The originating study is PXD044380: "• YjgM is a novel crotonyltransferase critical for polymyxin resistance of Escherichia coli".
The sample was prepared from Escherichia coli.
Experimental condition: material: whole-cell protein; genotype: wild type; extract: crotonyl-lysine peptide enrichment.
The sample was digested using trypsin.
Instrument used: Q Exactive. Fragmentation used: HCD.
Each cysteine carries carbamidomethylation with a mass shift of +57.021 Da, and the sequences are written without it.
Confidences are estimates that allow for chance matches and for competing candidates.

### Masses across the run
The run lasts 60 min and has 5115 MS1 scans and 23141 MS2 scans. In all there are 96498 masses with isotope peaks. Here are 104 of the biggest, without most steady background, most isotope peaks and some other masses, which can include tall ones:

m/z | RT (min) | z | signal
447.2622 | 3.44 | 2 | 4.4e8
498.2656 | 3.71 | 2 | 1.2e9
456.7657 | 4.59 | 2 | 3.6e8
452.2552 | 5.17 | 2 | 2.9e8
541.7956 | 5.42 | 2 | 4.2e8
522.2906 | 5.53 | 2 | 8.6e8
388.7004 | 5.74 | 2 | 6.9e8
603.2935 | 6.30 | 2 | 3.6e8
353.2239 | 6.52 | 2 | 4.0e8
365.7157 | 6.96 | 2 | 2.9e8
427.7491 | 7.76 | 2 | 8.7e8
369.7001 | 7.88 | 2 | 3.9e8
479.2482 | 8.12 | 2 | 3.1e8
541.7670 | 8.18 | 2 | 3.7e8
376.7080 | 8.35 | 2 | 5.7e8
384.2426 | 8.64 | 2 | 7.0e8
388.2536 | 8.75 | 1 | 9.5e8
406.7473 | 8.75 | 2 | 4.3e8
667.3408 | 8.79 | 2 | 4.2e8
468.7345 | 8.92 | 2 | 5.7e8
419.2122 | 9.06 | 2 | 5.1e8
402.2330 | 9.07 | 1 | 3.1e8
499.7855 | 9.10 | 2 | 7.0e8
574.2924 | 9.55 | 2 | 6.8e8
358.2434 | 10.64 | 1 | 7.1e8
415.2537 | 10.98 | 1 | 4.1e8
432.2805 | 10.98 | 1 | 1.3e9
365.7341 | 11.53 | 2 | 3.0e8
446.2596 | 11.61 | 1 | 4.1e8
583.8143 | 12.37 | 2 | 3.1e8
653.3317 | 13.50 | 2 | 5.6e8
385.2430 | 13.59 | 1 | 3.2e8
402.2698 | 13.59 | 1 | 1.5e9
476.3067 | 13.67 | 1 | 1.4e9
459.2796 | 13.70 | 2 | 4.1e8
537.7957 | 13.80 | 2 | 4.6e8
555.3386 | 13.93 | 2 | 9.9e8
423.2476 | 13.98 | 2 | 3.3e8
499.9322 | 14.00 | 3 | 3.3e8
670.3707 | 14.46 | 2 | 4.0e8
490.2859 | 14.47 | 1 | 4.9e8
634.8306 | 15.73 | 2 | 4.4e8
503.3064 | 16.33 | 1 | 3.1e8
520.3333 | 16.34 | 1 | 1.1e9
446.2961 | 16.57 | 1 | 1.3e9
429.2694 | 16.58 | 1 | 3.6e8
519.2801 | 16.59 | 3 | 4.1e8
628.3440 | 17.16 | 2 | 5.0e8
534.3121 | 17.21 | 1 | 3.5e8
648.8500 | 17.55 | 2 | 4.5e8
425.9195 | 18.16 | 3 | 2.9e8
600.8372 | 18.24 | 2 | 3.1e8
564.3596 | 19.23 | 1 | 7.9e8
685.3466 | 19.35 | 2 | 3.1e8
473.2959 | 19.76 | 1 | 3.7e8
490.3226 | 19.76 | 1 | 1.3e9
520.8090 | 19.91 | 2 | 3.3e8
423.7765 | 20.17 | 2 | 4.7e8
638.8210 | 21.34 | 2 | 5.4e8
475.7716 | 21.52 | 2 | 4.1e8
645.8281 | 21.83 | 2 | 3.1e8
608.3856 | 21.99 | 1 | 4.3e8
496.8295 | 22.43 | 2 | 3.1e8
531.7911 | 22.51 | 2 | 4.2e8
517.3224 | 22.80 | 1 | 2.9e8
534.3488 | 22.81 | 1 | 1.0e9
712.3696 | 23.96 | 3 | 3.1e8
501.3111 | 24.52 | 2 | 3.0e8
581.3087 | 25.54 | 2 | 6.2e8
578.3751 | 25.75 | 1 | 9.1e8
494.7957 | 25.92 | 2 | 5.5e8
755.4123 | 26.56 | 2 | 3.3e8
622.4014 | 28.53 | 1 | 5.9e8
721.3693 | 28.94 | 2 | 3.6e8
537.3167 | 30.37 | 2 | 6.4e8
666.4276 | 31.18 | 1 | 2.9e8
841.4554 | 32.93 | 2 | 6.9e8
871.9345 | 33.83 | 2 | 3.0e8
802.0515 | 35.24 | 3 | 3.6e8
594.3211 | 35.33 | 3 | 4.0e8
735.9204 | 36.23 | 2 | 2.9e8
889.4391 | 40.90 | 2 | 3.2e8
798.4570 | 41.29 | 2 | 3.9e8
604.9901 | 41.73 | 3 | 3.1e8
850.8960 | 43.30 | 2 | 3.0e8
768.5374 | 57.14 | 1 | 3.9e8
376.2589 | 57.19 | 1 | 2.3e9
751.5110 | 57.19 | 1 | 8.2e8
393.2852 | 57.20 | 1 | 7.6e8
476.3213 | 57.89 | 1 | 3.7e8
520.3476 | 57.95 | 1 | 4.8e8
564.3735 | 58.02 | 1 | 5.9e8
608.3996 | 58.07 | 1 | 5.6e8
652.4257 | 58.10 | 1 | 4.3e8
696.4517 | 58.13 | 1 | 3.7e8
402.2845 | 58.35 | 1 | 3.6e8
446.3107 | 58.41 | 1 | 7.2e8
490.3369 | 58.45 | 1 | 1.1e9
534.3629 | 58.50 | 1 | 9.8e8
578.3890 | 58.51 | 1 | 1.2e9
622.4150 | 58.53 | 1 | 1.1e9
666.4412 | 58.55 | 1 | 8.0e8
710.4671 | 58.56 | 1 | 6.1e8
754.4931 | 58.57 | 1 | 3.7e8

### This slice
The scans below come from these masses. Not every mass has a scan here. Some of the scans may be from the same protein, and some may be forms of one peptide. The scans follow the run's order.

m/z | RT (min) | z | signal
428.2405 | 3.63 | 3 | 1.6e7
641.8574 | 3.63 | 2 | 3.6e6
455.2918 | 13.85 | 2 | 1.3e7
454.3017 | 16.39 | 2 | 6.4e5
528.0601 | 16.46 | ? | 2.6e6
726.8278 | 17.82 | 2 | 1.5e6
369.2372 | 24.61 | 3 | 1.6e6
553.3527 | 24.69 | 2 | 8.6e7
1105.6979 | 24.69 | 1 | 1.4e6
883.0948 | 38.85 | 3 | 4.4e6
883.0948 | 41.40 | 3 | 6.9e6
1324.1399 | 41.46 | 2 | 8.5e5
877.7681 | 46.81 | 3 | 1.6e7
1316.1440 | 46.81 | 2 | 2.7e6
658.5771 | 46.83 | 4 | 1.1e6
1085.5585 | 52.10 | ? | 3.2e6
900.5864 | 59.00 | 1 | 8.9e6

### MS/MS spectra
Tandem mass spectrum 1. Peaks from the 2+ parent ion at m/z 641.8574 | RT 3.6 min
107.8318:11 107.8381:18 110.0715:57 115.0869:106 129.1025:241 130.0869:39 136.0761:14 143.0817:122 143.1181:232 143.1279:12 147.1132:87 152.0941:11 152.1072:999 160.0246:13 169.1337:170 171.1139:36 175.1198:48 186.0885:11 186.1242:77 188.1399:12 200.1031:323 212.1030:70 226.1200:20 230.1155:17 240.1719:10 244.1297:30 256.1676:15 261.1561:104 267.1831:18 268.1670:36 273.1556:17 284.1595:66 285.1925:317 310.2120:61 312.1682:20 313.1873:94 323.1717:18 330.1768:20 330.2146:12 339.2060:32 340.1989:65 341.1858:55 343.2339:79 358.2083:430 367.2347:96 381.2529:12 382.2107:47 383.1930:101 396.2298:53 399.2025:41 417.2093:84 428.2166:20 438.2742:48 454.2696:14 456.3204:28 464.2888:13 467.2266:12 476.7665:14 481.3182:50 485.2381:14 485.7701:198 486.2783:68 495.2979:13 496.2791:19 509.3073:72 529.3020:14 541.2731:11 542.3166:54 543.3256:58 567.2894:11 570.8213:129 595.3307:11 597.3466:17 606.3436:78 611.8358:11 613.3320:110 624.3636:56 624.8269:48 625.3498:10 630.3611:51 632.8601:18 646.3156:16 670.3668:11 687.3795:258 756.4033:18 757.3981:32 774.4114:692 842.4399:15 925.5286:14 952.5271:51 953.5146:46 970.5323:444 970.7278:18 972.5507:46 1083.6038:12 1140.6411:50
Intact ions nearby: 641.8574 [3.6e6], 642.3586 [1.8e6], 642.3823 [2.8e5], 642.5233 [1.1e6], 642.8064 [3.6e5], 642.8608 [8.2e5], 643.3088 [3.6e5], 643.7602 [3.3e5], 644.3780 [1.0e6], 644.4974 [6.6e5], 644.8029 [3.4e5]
Candidate: AAGIK(cr)SGSGKPNK [0.99]
Source protein: Large ribosomal subunit protein uL11 (rplK, P0A7J9)
Peak identities: a2 (115.09), y1-H2O (129.10), y1-NH3 (130.09), b2 (143.08), int. GI-CO (143.12), y1 (147.11), int. GI (171.11), int. GK (186.12), b3 (200.10), int. PN (212.10), y2-NH3 (244.13), int. K(cr)S-CO (256.17), y2 (261.16), int. SGK (273.16), int. K(cr)S (284.16), a4 (285.19), int. IK(cr) (310.21), b4 (313.19), int. GSGK (330.18), y3-H2O (340.20), y3-NH3 (341.19), y3 (358.21), int. GIK(cr) (367.23), int. K(cr)SGS (428.22), int. AGIK(cr) (438.27), int. GIK(cr)S (454.27), y9-H2O^2 (476.77), y9^2 (485.77), b5 (509.31), y10^2 (542.32), y5 (543.33), y11^2 (570.82), y12^2 (606.34), y6-NH3 (613.33), y6 (630.36), p-H2O^2 (632.86), y7 (687.38), y8-H2O (756.40), y8 (774.41), y9-H2O (952.53), y9-NH3 (953.51), y9 (970.53), y11 (1140.64)

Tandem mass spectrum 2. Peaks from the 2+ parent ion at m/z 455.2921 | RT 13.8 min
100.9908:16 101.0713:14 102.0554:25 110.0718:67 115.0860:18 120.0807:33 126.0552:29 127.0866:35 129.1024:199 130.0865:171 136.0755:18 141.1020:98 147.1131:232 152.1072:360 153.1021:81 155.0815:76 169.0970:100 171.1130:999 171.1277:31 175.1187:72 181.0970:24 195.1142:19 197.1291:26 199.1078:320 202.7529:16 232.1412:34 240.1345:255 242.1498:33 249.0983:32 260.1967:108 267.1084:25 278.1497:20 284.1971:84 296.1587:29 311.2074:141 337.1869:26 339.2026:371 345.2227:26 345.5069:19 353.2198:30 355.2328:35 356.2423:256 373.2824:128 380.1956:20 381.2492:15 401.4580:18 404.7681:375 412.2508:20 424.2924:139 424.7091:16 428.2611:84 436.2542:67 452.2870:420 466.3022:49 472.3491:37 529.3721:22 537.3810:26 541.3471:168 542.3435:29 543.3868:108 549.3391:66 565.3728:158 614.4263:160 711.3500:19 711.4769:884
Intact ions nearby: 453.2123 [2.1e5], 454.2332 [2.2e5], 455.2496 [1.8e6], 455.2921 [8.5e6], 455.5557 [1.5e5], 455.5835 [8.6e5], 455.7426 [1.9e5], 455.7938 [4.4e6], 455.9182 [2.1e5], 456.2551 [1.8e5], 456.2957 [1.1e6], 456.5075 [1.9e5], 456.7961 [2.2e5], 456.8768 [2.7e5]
Candidate: TPPAAVLLK [0.99]
Source protein: Large ribosomal subunit protein uL11 (rplK, P0A7J9)
Peak identities: y1-H2O (129.10), y1-NH3 (130.09), int. PA-CO (141.10), y1 (147.11), int. PA (169.10), a2 (171.11), b2-H2O (181.10), int. PP (195.11), b2 (199.11), int. PAA (240.13), int. AAV (242.15), y2 (260.20), b3-H2O (278.15), int. AVL (284.20), b3 (296.16), int. PPAA (337.19), int. PAAV (339.20), int. AAVL (355.23), y7^2 (356.24), y3 (373.28), y8^2 (404.77), int. PPAAV (436.25), int. PAAVL (452.29), y4 (472.35), y5 (543.39), int. PPAAVL (549.34), int. PAAVLL (565.37), y6 (614.43), y7 (711.48)

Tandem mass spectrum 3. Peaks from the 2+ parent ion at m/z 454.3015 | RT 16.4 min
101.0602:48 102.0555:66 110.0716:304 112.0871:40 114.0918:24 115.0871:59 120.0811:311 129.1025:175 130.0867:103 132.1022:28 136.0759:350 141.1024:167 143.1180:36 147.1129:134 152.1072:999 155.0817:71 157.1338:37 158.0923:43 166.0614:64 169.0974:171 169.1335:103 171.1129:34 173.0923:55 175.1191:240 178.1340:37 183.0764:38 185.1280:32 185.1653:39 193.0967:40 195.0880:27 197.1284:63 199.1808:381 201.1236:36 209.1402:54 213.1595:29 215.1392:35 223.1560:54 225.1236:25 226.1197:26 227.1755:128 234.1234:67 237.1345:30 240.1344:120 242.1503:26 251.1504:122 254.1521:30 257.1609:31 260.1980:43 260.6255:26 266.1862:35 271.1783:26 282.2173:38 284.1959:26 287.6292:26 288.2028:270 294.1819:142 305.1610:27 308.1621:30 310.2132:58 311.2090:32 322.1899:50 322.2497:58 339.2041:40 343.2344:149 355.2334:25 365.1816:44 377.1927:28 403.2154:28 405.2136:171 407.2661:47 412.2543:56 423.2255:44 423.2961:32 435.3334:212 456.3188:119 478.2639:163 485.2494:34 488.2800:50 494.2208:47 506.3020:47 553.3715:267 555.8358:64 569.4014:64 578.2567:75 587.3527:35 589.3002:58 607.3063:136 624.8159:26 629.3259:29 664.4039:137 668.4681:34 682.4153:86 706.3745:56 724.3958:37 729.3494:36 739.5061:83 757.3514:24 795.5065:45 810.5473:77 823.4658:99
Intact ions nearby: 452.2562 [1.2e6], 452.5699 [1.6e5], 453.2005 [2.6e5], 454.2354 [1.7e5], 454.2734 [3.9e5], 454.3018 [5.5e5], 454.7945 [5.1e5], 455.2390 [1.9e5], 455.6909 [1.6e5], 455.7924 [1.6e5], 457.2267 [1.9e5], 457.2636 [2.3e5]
Candidate: PAAVLLK(cr)K [0.40]
Source protein: Large ribosomal subunit protein uL11 (rplK, P0A7J9), if the peptide is right
Peak identities: y1-H2O (129.10), y1-NH3 (130.09), a2 (141.10), y1 (147.11), b2 (169.10), b3 (240.13), a4 (311.21), b4 (339.20), y2 (343.23), y3 (456.32), y4 (569.40), y5 (668.47), y6 (739.51), y7 (810.55)

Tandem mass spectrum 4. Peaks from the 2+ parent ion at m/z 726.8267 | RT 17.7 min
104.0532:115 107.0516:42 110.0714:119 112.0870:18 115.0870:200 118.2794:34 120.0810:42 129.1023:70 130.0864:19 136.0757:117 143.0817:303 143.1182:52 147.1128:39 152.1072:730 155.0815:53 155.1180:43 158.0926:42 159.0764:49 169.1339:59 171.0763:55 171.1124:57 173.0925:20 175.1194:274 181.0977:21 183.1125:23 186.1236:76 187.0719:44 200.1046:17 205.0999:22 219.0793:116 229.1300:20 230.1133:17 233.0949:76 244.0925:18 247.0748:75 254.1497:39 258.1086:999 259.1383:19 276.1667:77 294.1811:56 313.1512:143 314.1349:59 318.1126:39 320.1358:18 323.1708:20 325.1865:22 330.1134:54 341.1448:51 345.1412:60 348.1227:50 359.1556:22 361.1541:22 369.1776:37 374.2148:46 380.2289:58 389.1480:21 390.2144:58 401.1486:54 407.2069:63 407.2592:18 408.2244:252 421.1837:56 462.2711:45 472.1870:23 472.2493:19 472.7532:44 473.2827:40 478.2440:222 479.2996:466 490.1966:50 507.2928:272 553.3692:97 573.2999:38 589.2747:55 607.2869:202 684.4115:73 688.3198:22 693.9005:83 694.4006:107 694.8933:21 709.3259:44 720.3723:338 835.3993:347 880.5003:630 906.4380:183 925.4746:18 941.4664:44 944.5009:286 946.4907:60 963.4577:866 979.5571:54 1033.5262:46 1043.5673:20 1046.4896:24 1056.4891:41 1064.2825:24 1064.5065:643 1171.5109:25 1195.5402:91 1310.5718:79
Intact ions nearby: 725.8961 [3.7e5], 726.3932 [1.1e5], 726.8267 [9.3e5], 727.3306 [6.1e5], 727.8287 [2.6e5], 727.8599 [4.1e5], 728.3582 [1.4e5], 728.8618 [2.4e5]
Candidate: AADMTGADIEAMTR [0.99]
Source protein: Large ribosomal subunit protein uL11 (rplK, P0A7J9)
Peak identities: immonium M (104.05), immonium R-NH3 (112.09), a2 (115.09), b2 (143.08), y1-NH3 (158.09), int. TG (159.08), y1 (175.12), int. AD (187.07), int. MT-CO (205.10), int. DM-CO (219.08), a3 (230.11), int. MT (233.09), int. GAD (244.09), int. DM (247.07), b3 (258.11), y2-NH3 (259.14), y2 (276.17), int. ADM (318.11), int. DMT-H2O (330.11), int. TGAD (345.14), int. DMT (348.12), a4 (361.15), b4 (389.15), y3 (407.21), b5-H2O (472.19), y4 (478.24), b5 (490.20), y5-H2O (589.27), y5 (607.29), y6 (720.37), y7 (835.40), y8 (906.44), y9 (963.46), y10-H2O (1046.49), y10 (1064.51), y11 (1195.54), y12 (1310.57)

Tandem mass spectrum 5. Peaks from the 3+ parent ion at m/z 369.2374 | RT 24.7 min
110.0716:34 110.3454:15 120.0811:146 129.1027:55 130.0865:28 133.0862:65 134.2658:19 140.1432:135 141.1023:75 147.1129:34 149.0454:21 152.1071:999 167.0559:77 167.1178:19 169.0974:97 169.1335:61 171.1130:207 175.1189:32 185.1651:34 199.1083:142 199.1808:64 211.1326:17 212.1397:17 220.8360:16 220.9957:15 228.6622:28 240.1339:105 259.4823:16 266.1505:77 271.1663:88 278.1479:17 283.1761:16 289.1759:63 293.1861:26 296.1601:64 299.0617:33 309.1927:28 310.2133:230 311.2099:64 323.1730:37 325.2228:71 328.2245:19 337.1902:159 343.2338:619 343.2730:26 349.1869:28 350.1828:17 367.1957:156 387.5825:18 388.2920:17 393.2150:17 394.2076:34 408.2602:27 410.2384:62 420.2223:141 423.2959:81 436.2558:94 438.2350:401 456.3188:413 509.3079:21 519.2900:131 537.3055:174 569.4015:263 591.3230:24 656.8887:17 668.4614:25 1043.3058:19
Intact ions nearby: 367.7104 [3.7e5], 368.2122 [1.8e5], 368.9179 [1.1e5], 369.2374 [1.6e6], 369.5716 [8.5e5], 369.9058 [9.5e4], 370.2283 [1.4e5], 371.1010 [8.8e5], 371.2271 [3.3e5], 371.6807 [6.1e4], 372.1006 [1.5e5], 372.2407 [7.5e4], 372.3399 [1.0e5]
Against scan 2, this peptide measures about 196.12 Da heavier. Shared peaks include scan 2's b2, b3 and y1. Moved by the same mass: scan 2's y2 to 456.32 (y3 here), y3 to 569.40 (y4 here).
Candidate: TPPAAVLLK(cr)K [0.99]
Source protein: Large ribosomal subunit protein uL11 (rplK, P0A7J9)
Peak identities: y1-H2O (129.10), y1-NH3 (130.09), int. PA-CO (141.10), y1 (147.11), int. PA (169.10), a2 (171.11), b2 (199.11), y3^2 (228.66), int. PAA (240.13), int. PPA (266.15), b3-H2O (278.15), b3 (296.16), int. LK(cr) (310.21), y2-H2O (325.22), y2 (343.23), b4-H2O (349.19), b4 (367.20), a5 (410.24), b5-H2O (420.22), int. LLK(cr) (423.30), int. PPAAV (436.26), b5 (438.24), y3 (456.32), a6 (509.31), b6-H2O (519.29), b6 (537.31), y4 (569.40)

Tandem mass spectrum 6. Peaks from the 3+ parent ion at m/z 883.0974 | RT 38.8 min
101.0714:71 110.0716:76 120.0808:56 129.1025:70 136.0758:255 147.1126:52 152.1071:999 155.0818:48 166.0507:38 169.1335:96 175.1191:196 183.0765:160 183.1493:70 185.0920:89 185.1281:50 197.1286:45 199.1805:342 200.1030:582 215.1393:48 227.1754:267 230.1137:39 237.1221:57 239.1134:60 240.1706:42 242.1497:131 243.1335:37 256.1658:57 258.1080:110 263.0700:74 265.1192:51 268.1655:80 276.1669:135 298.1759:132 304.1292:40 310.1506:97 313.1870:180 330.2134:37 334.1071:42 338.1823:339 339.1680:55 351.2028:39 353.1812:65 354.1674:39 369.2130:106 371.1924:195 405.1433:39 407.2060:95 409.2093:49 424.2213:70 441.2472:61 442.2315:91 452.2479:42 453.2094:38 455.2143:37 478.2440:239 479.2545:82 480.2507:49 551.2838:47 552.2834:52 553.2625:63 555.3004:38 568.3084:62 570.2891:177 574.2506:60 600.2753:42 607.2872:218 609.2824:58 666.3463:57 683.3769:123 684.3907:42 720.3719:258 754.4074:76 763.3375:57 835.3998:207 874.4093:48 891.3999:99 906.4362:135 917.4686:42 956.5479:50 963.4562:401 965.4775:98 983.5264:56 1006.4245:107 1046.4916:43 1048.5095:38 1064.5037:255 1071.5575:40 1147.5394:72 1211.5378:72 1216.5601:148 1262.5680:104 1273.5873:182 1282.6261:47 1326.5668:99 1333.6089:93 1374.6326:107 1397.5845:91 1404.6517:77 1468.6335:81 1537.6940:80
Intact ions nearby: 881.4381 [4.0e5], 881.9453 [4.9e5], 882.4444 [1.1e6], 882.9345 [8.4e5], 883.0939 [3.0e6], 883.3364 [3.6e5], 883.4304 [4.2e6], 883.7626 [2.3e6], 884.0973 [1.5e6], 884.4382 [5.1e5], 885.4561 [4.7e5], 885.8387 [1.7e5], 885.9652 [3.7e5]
Relative to scan 4, this peptide measures about 1194.63 Da heavier. Recurring here: scan 4's y3, y4, y5, y6, y7, y8, y9 and y10.
Candidate: AQLQEIAQTK(cr)AADM(ox)TGADIEAMTR [0.99]
Source protein: Large ribosomal subunit protein uL11 (rplK, P0A7J9)
Peak identities: immonium Q (101.07), y1 (175.12), b2-NH3 (183.08), b2 (200.10), int. TGA (230.11), int. AAD (258.11), y2 (276.17), b3 (313.19), int. ADM(ox) (334.11), int. TK(cr)A-H2O (351.20), int. LQE-H2O (353.18), int. TK(cr)A (369.21), int. LQE (371.19), int. AADM(ox) (405.14), y3 (407.21), b4-NH3 (424.22), b4 (441.25), int. QEIA (442.23), y4 (478.24), b5-H2O (552.28), b5-NH3 (553.26), b5 (570.29), y5 (607.29), b6-NH3 (666.35), b6 (683.38), y6 (720.37), b7 (754.41), y7 (835.40), y16-H2O^2 (874.41), y8 (906.44), y9 (963.46), y10-H2O (1046.49), y10 (1064.50), y11-CH4SO (1147.54), y11 (1211.54), y12-CH4SO (1262.57), y12 (1326.57), y13-CH4SO (1333.61), y14-CH4SO (1404.65), y14 (1468.63)

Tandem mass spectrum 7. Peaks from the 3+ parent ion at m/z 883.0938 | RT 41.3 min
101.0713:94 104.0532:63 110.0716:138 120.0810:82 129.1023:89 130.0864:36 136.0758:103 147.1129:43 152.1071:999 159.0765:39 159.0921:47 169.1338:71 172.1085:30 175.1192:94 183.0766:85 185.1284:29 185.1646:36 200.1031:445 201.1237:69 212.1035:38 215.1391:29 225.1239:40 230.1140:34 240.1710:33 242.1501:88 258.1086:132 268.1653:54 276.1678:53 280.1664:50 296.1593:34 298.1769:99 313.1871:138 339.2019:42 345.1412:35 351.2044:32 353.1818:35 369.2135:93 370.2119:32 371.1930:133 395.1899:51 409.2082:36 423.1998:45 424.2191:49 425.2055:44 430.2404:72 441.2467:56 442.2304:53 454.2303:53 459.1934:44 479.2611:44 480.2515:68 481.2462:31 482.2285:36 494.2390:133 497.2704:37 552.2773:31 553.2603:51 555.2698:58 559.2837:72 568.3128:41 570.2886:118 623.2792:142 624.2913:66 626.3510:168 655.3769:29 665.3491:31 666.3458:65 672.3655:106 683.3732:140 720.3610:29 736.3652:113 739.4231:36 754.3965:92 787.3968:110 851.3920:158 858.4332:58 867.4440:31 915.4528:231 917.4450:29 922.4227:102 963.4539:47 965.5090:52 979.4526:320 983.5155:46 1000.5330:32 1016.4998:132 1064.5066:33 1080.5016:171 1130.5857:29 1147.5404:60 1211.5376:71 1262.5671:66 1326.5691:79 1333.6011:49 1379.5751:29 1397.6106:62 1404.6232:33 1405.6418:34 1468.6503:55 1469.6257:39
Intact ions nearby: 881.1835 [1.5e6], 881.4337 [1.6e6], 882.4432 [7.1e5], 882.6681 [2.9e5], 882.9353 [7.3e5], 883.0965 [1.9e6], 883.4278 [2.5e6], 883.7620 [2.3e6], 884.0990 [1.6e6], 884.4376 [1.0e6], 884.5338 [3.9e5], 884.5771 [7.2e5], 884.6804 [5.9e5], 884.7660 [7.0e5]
The same precursor as scan 6, but 2 min later. A modification may sit on another residue here, which would move the fragments between the two sites. The peaks in common include scan 6's b4, b5, b6, y1, y2, y11, y12 and y14.
Candidate: AQLQEIAQTK(cr)AADMTGADIEAM(ox)TR [0.99]
Source protein: Large ribosomal subunit protein uL11 (rplK, P0A7J9)
Peak identities: immonium Q (101.07), immonium M (104.05), a2 (172.11), y1 (175.12), b2-NH3 (183.08), b2 (200.10), y3^2 (212.10), int. TGA (230.11), int. AAD (258.11), y2 (276.17), b3-NH3 (296.16), b3 (313.19), int. K(cr)AA (339.20), int. TGAD (345.14), int. TK(cr)A-H2O (351.20), int. LQE-H2O (353.18), int. TK(cr)A (369.21), int. LQE (371.19), y3 (423.20), b4-NH3 (424.22), y4-CH4SO (430.24), b4 (441.25), int. QEIA (442.23), int. K(cr)AAD (454.23), y4 (494.24), int. AQTK(cr) (497.27), b5-H2O (552.28), b5-NH3 (553.26), y5-CH4SO (559.28), b5 (570.29), y5 (623.28), a6 (655.38), b6-NH3 (666.35), y6-CH4SO (672.37), b6 (683.37), y6 (736.37), y7-CH4SO (787.40), y7 (851.39), y8-CH4SO (858.43), y9-CH4SO (915.45), y8 (922.42), b9-H2O (965.51), y9 (979.45), b9 (983.52), y10-CH4SO (1016.50), y10 (1080.50), y11-CH4SO (1147.54), y11 (1211.54), y12-CH4SO (1262.57), y12 (1326.57), y13-CH4SO (1333.60), y13 (1397.61), y14 (1468.65)

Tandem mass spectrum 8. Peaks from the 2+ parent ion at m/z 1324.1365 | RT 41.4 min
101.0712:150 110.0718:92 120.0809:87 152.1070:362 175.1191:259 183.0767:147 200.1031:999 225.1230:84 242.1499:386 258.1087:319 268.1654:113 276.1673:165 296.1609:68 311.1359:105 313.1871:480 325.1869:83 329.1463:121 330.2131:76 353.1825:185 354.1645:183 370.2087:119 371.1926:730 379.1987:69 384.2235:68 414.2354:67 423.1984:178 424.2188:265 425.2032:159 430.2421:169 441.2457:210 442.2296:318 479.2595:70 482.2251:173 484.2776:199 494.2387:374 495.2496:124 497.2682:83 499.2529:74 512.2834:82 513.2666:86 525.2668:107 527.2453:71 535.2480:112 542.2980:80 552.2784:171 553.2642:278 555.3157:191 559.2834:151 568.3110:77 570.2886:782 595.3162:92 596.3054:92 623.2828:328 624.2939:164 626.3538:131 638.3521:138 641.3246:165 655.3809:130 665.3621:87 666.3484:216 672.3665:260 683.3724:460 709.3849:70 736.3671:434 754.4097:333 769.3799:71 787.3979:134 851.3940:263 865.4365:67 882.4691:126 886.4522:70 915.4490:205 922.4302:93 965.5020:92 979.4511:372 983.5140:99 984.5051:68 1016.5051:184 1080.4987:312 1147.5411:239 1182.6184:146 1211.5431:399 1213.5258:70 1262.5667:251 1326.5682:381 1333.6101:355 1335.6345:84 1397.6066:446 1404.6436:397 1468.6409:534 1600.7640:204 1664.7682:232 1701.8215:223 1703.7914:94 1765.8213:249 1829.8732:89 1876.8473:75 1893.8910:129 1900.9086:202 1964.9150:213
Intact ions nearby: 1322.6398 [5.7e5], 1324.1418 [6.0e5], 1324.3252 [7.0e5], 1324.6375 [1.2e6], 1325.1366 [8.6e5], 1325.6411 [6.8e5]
The same neutral mass as scan 7, at another charge and at about the same time. Recurring here: that scan's y7, y8, y9, y10, y11, y12, y13 and y14.
Candidate: AQLQEIAQTK(cr)AADMTGADIEAM(ox)TR [0.99]
Source protein: Large ribosomal subunit protein uL11 (rplK, P0A7J9)
Peak identities: immonium Q (101.07), y1 (175.12), b2-NH3 (183.08), b2 (200.10), int. QL (242.15), int. QE (258.11), int. K(cr)A (268.17), y2 (276.17), b3-NH3 (296.16), b3 (313.19), int. LQE-H2O (353.18), int. QLQ (370.21), int. LQE (371.19), int. IAQT (414.24), y3 (423.20), b4-NH3 (424.22), y4-CH4SO (430.24), b4 (441.25), int. QEIA (442.23), int. LQEI (484.28), y4 (494.24), int. QLQE (499.25), b5-H2O (552.28), b5-NH3 (553.26), y5-CH4SO (559.28), b5 (570.29), y5 (623.28), a6 (655.38), b6-H2O (665.36), b6-NH3 (666.35), y6-CH4SO (672.37), b6 (683.37), y6 (736.37), b7 (754.41), y7-CH4SO (787.40), y7 (851.39), b8-NH3 (865.44), b8 (882.47), y9-CH4SO (915.45), y8 (922.43), b9-H2O (965.50), y9 (979.45), b9 (983.51), y10-CH4SO (1016.51), y10 (1080.50), y11-CH4SO (1147.54), y11 (1211.54), y12-CH4SO (1262.57), y12 (1326.57), y13-CH4SO (1333.61), y13 (1397.61), y14-CH4SO (1404.64), y14 (1468.64), y15-CH4SO (1600.76), y15 (1664.77), y16-CH4SO (1701.82), y16 (1765.82), y17-CH4SO (1829.87), y17-NH3 (1876.85), y18-CH4SO (1900.91), y18 (1964.92)

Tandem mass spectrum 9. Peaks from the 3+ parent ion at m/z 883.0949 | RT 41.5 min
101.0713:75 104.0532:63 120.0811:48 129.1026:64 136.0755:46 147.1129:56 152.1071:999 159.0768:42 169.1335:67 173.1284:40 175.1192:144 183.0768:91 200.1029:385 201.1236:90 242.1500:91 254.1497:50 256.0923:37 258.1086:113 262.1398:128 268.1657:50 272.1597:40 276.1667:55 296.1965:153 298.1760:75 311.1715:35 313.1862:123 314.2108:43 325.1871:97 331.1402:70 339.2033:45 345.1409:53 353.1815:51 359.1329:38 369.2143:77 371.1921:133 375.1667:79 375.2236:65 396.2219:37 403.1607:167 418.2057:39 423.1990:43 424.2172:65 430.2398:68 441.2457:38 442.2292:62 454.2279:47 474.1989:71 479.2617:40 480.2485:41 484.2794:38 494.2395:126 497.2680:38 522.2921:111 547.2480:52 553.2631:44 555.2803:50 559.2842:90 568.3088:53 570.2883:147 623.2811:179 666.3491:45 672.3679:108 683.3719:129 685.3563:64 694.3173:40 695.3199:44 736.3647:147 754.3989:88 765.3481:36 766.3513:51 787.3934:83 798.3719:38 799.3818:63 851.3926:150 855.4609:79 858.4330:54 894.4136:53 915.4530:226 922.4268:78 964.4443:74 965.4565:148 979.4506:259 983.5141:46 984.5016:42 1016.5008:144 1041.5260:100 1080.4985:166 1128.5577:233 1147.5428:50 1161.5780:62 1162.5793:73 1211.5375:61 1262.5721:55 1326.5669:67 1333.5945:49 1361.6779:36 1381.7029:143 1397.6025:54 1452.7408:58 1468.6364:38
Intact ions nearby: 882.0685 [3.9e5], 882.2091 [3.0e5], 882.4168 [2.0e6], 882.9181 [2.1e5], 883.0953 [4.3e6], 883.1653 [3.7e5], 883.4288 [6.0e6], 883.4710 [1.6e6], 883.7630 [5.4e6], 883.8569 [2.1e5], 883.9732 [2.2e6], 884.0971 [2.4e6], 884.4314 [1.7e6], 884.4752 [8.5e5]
Same precursor as scan 7 and at about the same time. The peaks in common include scan 7's y7, y8, y9, y10, y11, y12, y13 and y14.
Candidate: AQLQEIAQTK(cr)AADMTGADIEAM(ox)TR [0.99]
Source protein: Large ribosomal subunit protein uL11 (rplK, P0A7J9)
Peak identities: immonium Q (101.07), immonium M (104.05), y1 (175.12), b2-NH3 (183.08), b2 (200.10), int. AAD (258.11), y2 (276.17), b3 (313.19), int. K(cr)AA (339.20), int. TGAD (345.14), int. LQE-H2O (353.18), int. TK(cr)A (369.21), int. LQE (371.19), y3 (423.20), b4-NH3 (424.22), y4-CH4SO (430.24), b4 (441.25), int. QEIA (442.23), int. K(cr)AAD (454.23), int. LQEI (484.28), y4 (494.24), int. AQTK(cr) (497.27), b5-NH3 (553.26), y5-CH4SO (559.28), b5 (570.29), y5 (623.28), b6-NH3 (666.35), y6-CH4SO (672.37), b6 (683.37), y6 (736.36), y7-CH4SO (787.39), y7 (851.39), y8-CH4SO (858.43), y9-CH4SO (915.45), y8 (922.43), y9 (979.45), b9 (983.51), y10-CH4SO (1016.50), y10 (1080.50), y11-CH4SO (1147.54), y11 (1211.54), y12-CH4SO (1262.57), y12 (1326.57), y13 (1397.60), y14 (1468.64)

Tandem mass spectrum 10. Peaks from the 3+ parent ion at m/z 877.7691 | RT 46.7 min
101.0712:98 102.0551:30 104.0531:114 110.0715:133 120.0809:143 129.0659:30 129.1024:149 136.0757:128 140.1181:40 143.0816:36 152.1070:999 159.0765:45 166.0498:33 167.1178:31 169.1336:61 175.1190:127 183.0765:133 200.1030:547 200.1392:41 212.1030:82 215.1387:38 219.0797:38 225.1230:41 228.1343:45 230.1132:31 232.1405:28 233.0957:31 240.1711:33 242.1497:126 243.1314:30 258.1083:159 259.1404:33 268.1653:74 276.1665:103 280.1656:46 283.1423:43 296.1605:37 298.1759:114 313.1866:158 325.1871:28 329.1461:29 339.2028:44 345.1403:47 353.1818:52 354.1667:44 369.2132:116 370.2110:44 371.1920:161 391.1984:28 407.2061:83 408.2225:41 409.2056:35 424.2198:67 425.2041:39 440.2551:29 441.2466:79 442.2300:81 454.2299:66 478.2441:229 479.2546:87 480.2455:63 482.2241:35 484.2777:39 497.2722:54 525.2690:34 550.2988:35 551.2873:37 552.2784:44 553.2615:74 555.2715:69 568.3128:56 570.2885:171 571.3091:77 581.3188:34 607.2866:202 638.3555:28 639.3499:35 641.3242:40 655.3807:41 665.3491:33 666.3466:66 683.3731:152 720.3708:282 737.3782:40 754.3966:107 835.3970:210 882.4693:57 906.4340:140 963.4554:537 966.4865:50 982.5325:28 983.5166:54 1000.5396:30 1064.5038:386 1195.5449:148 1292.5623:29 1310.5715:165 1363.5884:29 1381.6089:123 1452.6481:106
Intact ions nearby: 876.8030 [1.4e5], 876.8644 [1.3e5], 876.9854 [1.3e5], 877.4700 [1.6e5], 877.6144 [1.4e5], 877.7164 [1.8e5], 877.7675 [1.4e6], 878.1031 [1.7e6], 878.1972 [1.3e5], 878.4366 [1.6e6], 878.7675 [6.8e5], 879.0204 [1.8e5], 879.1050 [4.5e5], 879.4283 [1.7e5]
Against scan 8, the neutral mass is about 15.97 Da lighter. Recurring here: that scan's b3, b4, b5, b6, b8, b9, y1 and y2. Shifted by that mass: scan 8's y10 to 1064.50, y11 to 1195.54, y12 to 1310.57, y13 to 1381.61, y14 to 1452.65.
Candidate: AQLQEIAQTK(cr)AADMTGADIEAMTR [0.90]
Source protein: Large ribosomal subunit protein uL11 (rplK, P0A7J9)
Peak identities: immonium Q (101.07), immonium E (102.06), immonium M (104.05), int. GA (129.07), int. AA (143.08), int. TG (159.08), y1 (175.12), b2-NH3 (183.08), b2 (200.10), int. QT-H2O (212.10), int. QT (230.11), int. MT (233.10), int. K(cr)A-CO (240.17), int. QL (242.15), int. QE (258.11), y2-NH3 (259.14), int. K(cr)A (268.17), y2 (276.17), int. TK(cr)-H2O (280.17), b3-NH3 (296.16), int. TK(cr) (298.18), b3 (313.19), int. K(cr)AA (339.20), int. TGAD (345.14), int. LQE-H2O (353.18), int. TK(cr)A (369.21), int. QLQ (370.21), int. LQE (371.19), y3 (407.21), b4-NH3 (424.22), b4 (441.25), int. QEIA (442.23), int. K(cr)AAD (454.23), y4 (478.24), int. LQEI (484.28), int. AQTK(cr) (497.27), b5-H2O (552.28), b5-NH3 (553.26), b5 (570.29), b10-H2O^2 (581.32), y5 (607.29), a6 (655.38), b6-NH3 (666.35), b6 (683.37), y6 (720.37), b7-NH3 (737.38), y7 (835.40), b8 (882.47), y8 (906.43), y9 (963.46), b9-NH3 (966.49), b9 (983.52), y10 (1064.50), y11 (1195.54), y12-H2O (1292.56), y12 (1310.57), y13-H2O (1363.59), y13 (1381.61), y14 (1452.65)

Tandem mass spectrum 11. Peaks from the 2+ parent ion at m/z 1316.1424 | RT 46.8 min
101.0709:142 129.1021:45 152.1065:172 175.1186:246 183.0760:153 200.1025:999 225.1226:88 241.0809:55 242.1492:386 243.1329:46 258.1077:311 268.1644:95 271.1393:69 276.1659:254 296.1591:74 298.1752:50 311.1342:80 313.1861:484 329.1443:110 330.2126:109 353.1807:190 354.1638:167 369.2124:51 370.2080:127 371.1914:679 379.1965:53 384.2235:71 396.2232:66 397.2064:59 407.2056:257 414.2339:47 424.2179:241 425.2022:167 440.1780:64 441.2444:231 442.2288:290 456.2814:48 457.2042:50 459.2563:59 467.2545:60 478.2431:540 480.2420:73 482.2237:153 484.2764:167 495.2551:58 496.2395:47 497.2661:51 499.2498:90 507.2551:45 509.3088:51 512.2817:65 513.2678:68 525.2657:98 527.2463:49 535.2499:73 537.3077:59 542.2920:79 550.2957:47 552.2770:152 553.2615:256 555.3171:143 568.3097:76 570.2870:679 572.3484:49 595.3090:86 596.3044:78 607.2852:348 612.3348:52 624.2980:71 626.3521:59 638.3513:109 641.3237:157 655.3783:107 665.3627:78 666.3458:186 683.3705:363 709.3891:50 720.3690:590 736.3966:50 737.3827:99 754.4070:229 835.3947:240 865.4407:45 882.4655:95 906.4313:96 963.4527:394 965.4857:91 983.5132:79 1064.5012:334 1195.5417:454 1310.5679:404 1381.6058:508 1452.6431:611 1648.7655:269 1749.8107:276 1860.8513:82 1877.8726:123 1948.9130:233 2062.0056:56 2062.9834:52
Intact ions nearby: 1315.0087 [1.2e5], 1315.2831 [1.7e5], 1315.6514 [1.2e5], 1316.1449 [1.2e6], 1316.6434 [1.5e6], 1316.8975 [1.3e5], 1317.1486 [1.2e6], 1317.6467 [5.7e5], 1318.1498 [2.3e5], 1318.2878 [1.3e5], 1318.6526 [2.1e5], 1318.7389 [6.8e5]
Same neutral mass as scan 10, at another charge and at about the same time. Shared peaks include scan 10's y7, y8, y9, y10, y11, y12, y13 and y14.
Candidate: AQLQEIAQTK(cr)AADMTGADIEAMTR [0.99]
Source protein: Large ribosomal subunit protein uL11 (rplK, P0A7J9)
Peak identities: immonium Q (101.07), y1 (175.12), b2-NH3 (183.08), b2 (200.10), int. EI-H2O (225.12), int. QL (242.15), int. EI (243.13), int. QE (258.11), int. K(cr)A (268.16), y2 (276.17), b3-NH3 (296.16), int. TK(cr) (298.18), b3 (313.19), int. LQE-H2O (353.18), int. TK(cr)A (369.21), int. QLQ (370.21), int. LQE (371.19), y3 (407.21), int. IAQT (414.23), b4-NH3 (424.22), b4 (441.24), int. QEIA (442.23), y4 (478.24), int. LQEI (484.28), int. QLQE (499.25), a5 (542.29), b5-H2O (552.28), b5-NH3 (553.26), b5 (570.29), y5 (607.29), a6 (655.38), b6-H2O (665.36), b6-NH3 (666.35), b6 (683.37), y6 (720.37), b7-H2O (736.40), b7-NH3 (737.38), b7 (754.41), y7 (835.39), b8-NH3 (865.44), b8 (882.47), y8 (906.43), y9 (963.45), b9 (983.51), y10 (1064.50), y11 (1195.54), y12 (1310.57), y13 (1381.61), y14 (1452.64), y15 (1648.77), y16 (1749.81), y17-NH3 (1860.85), y17 (1877.87), y18 (1948.91), y19 (2062.01)

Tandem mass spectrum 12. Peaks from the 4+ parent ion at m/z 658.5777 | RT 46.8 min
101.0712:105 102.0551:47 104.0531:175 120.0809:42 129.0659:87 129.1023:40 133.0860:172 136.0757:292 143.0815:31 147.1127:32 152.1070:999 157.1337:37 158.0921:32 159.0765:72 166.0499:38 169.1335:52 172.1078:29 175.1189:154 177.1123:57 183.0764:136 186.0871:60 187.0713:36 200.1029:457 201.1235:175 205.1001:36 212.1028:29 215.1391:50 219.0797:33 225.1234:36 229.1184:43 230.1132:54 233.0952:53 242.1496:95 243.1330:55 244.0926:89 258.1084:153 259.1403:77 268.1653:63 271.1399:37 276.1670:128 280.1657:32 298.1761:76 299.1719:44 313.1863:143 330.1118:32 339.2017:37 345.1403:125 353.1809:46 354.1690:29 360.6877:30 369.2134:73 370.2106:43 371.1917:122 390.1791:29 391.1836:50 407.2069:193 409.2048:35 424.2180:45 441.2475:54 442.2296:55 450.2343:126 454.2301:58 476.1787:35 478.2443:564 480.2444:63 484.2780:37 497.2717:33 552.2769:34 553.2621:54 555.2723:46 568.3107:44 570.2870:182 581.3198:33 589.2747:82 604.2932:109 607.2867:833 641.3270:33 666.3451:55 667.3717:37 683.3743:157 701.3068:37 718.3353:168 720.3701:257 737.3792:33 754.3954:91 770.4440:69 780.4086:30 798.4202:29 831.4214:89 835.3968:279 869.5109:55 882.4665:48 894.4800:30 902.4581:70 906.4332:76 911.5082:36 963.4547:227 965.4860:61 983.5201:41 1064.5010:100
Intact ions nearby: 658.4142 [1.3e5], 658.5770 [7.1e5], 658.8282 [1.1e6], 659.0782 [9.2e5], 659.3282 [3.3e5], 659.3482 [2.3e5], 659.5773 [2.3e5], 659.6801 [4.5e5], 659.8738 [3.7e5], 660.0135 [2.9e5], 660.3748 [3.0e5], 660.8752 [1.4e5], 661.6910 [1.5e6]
The same neutral mass as scan 10, at another charge and at about the same time. Shared peaks include that scan's y3, y4, y5, y6, y7, y8, y9 and y10.
Candidate: AQLQEIAQTK(cr)AADMTGADIEAMTR [0.99]
Source protein: Large ribosomal subunit protein uL11 (rplK, P0A7J9)
Peak identities: immonium Q (101.07), immonium E (102.06), immonium M (104.05), int. GA (129.07), int. AA (143.08), y1-NH3 (158.09), int. TG (159.08), a2 (172.11), y1 (175.12), b2-NH3 (183.08), int. AD (187.07), b2 (200.10), int. DI-CO (201.12), int. MT-CO (205.10), int. QT-H2O (212.10), int. EI-CO (215.14), int. EI-H2O (225.12), int. DI (229.12), int. QT (230.11), int. MT (233.10), int. QL (242.15), int. EI (243.13), int. GAD (244.09), int. QE (258.11), y2-NH3 (259.14), int. K(cr)A (268.17), y2 (276.17), int. TK(cr)-H2O (280.17), int. TK(cr) (298.18), b3 (313.19), int. K(cr)AA (339.20), int. TGAD (345.14), int. LQE-H2O (353.18), y6^2 (360.69), int. TK(cr)A (369.21), int. QLQ (370.21), int. LQE (371.19), y3-NH3 (390.18), y3 (407.21), b4-NH3 (424.22), b4 (441.25), int. QEIA (442.23), int. K(cr)AAD (454.23), y4 (478.24), int. LQEI (484.28), int. AQTK(cr) (497.27), b5-H2O (552.28), b5-NH3 (553.26), b5 (570.29), b10-H2O^2 (581.32), y5-H2O (589.27), y5 (607.29), b6-NH3 (666.35), b6 (683.37), y6 (720.37), b7-NH3 (737.38), y7 (835.40), b8 (882.47), y8 (906.43), y9 (963.45), b9 (983.52), y10 (1064.50)

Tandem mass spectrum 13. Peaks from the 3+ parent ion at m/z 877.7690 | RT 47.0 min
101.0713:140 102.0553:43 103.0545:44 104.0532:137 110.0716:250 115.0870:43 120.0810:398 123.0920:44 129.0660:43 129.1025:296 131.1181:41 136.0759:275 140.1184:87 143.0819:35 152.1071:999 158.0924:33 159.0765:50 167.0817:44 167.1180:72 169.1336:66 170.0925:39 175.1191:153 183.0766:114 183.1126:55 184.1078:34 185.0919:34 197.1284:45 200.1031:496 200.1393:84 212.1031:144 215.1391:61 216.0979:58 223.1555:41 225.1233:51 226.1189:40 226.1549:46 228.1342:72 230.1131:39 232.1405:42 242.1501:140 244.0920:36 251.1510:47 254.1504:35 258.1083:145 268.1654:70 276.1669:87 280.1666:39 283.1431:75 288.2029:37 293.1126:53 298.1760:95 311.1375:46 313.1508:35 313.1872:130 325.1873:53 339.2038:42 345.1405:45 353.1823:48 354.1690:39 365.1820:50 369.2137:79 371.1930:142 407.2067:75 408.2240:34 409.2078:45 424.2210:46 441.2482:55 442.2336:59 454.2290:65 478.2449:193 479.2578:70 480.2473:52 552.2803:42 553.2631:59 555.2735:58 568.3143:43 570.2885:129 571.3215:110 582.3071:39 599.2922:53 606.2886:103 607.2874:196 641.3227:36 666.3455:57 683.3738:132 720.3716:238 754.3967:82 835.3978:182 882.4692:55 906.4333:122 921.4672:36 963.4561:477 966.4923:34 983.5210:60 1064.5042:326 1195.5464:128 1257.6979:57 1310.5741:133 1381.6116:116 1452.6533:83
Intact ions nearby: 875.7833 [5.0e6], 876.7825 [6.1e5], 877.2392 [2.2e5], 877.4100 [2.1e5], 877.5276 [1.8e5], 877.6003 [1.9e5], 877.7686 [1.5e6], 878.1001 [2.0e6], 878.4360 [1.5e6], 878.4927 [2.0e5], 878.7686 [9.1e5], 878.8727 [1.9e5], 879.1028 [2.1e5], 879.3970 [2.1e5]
The same precursor as scan 10 and at about the same time. Recurring here: scan 10's y7, y8, y9, y10, y11, y12, y13 and y14.
Candidate: AQLQEIAQTK(cr)AADMTGADIEAMTR [0.90]
Source protein: Large ribosomal subunit protein uL11 (rplK, P0A7J9)
Peak identities: immonium Q (101.07), immonium E (102.06), immonium M (104.05), int. AA-CO (115.09), int. GA (129.07), int. AA (143.08), y1-NH3 (158.09), int. TG (159.08), y1 (175.12), b2-NH3 (183.08), b2 (200.10), int. QT-H2O (212.10), int. QT (230.11), int. QL (242.15), int. GAD (244.09), int. QE (258.11), int. K(cr)A (268.17), y2 (276.17), int. TK(cr)-H2O (280.17), int. TK(cr) (298.18), b3 (313.19), int. K(cr)AA (339.20), int. TGAD (345.14), int. LQE-H2O (353.18), int. TK(cr)A (369.21), int. LQE (371.19), y3 (407.21), b4-NH3 (424.22), b4 (441.25), int. QEIA (442.23), int. K(cr)AAD (454.23), y4 (478.24), b5-H2O (552.28), b5-NH3 (553.26), b5 (570.29), y5 (607.29), b6-NH3 (666.35), b6 (683.37), y6 (720.37), y7 (835.40), b8 (882.47), y8 (906.43), y9 (963.46), b9-NH3 (966.49), b9 (983.52), y10 (1064.50), y11 (1195.55), y12 (1310.57), y13 (1381.61), y14 (1452.65)

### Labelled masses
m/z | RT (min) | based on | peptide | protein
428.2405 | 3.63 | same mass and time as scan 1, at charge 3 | AAGIK(cr)SGSGKPNK | rplK
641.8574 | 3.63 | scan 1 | AAGIK(cr)SGSGKPNK | rplK
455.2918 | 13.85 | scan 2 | TPPAAVLLK | rplK
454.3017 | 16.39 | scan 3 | PAAVLLK(cr)K (only a guess) | rplK, if the peptide is right
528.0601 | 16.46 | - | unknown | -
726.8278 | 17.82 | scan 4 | AADMTGADIEAMTR | rplK
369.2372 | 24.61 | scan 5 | TPPAAVLLK(cr)K | rplK
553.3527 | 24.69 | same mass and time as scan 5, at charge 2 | TPPAAVLLK(cr)K | rplK
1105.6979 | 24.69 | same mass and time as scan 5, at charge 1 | TPPAAVLLK(cr)K | rplK
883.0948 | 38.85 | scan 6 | AQLQEIAQTK(cr)AADM(ox)TGADIEAMTR | rplK
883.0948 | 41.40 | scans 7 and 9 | AQLQEIAQTK(cr)AADMTGADIEAM(ox)TR | rplK
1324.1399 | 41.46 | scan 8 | AQLQEIAQTK(cr)AADMTGADIEAM(ox)TR | rplK
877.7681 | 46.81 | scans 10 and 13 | AQLQEIAQTK(cr)AADMTGADIEAMTR | rplK
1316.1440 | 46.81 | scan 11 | AQLQEIAQTK(cr)AADMTGADIEAMTR | rplK
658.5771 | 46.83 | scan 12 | AQLQEIAQTK(cr)AADMTGADIEAMTR | rplK
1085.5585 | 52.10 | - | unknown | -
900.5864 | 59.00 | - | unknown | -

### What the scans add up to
- Scans 1, 2, 4, 5, 6, 7, 8, 9, 10, 11, 12 and 13: 5 peptides of Large ribosomal subunit protein uL11 (rplK, P0A7J9). These scans cover residues 73-95 and 104-127 of its 142 residues. Scan 3 may belong here too.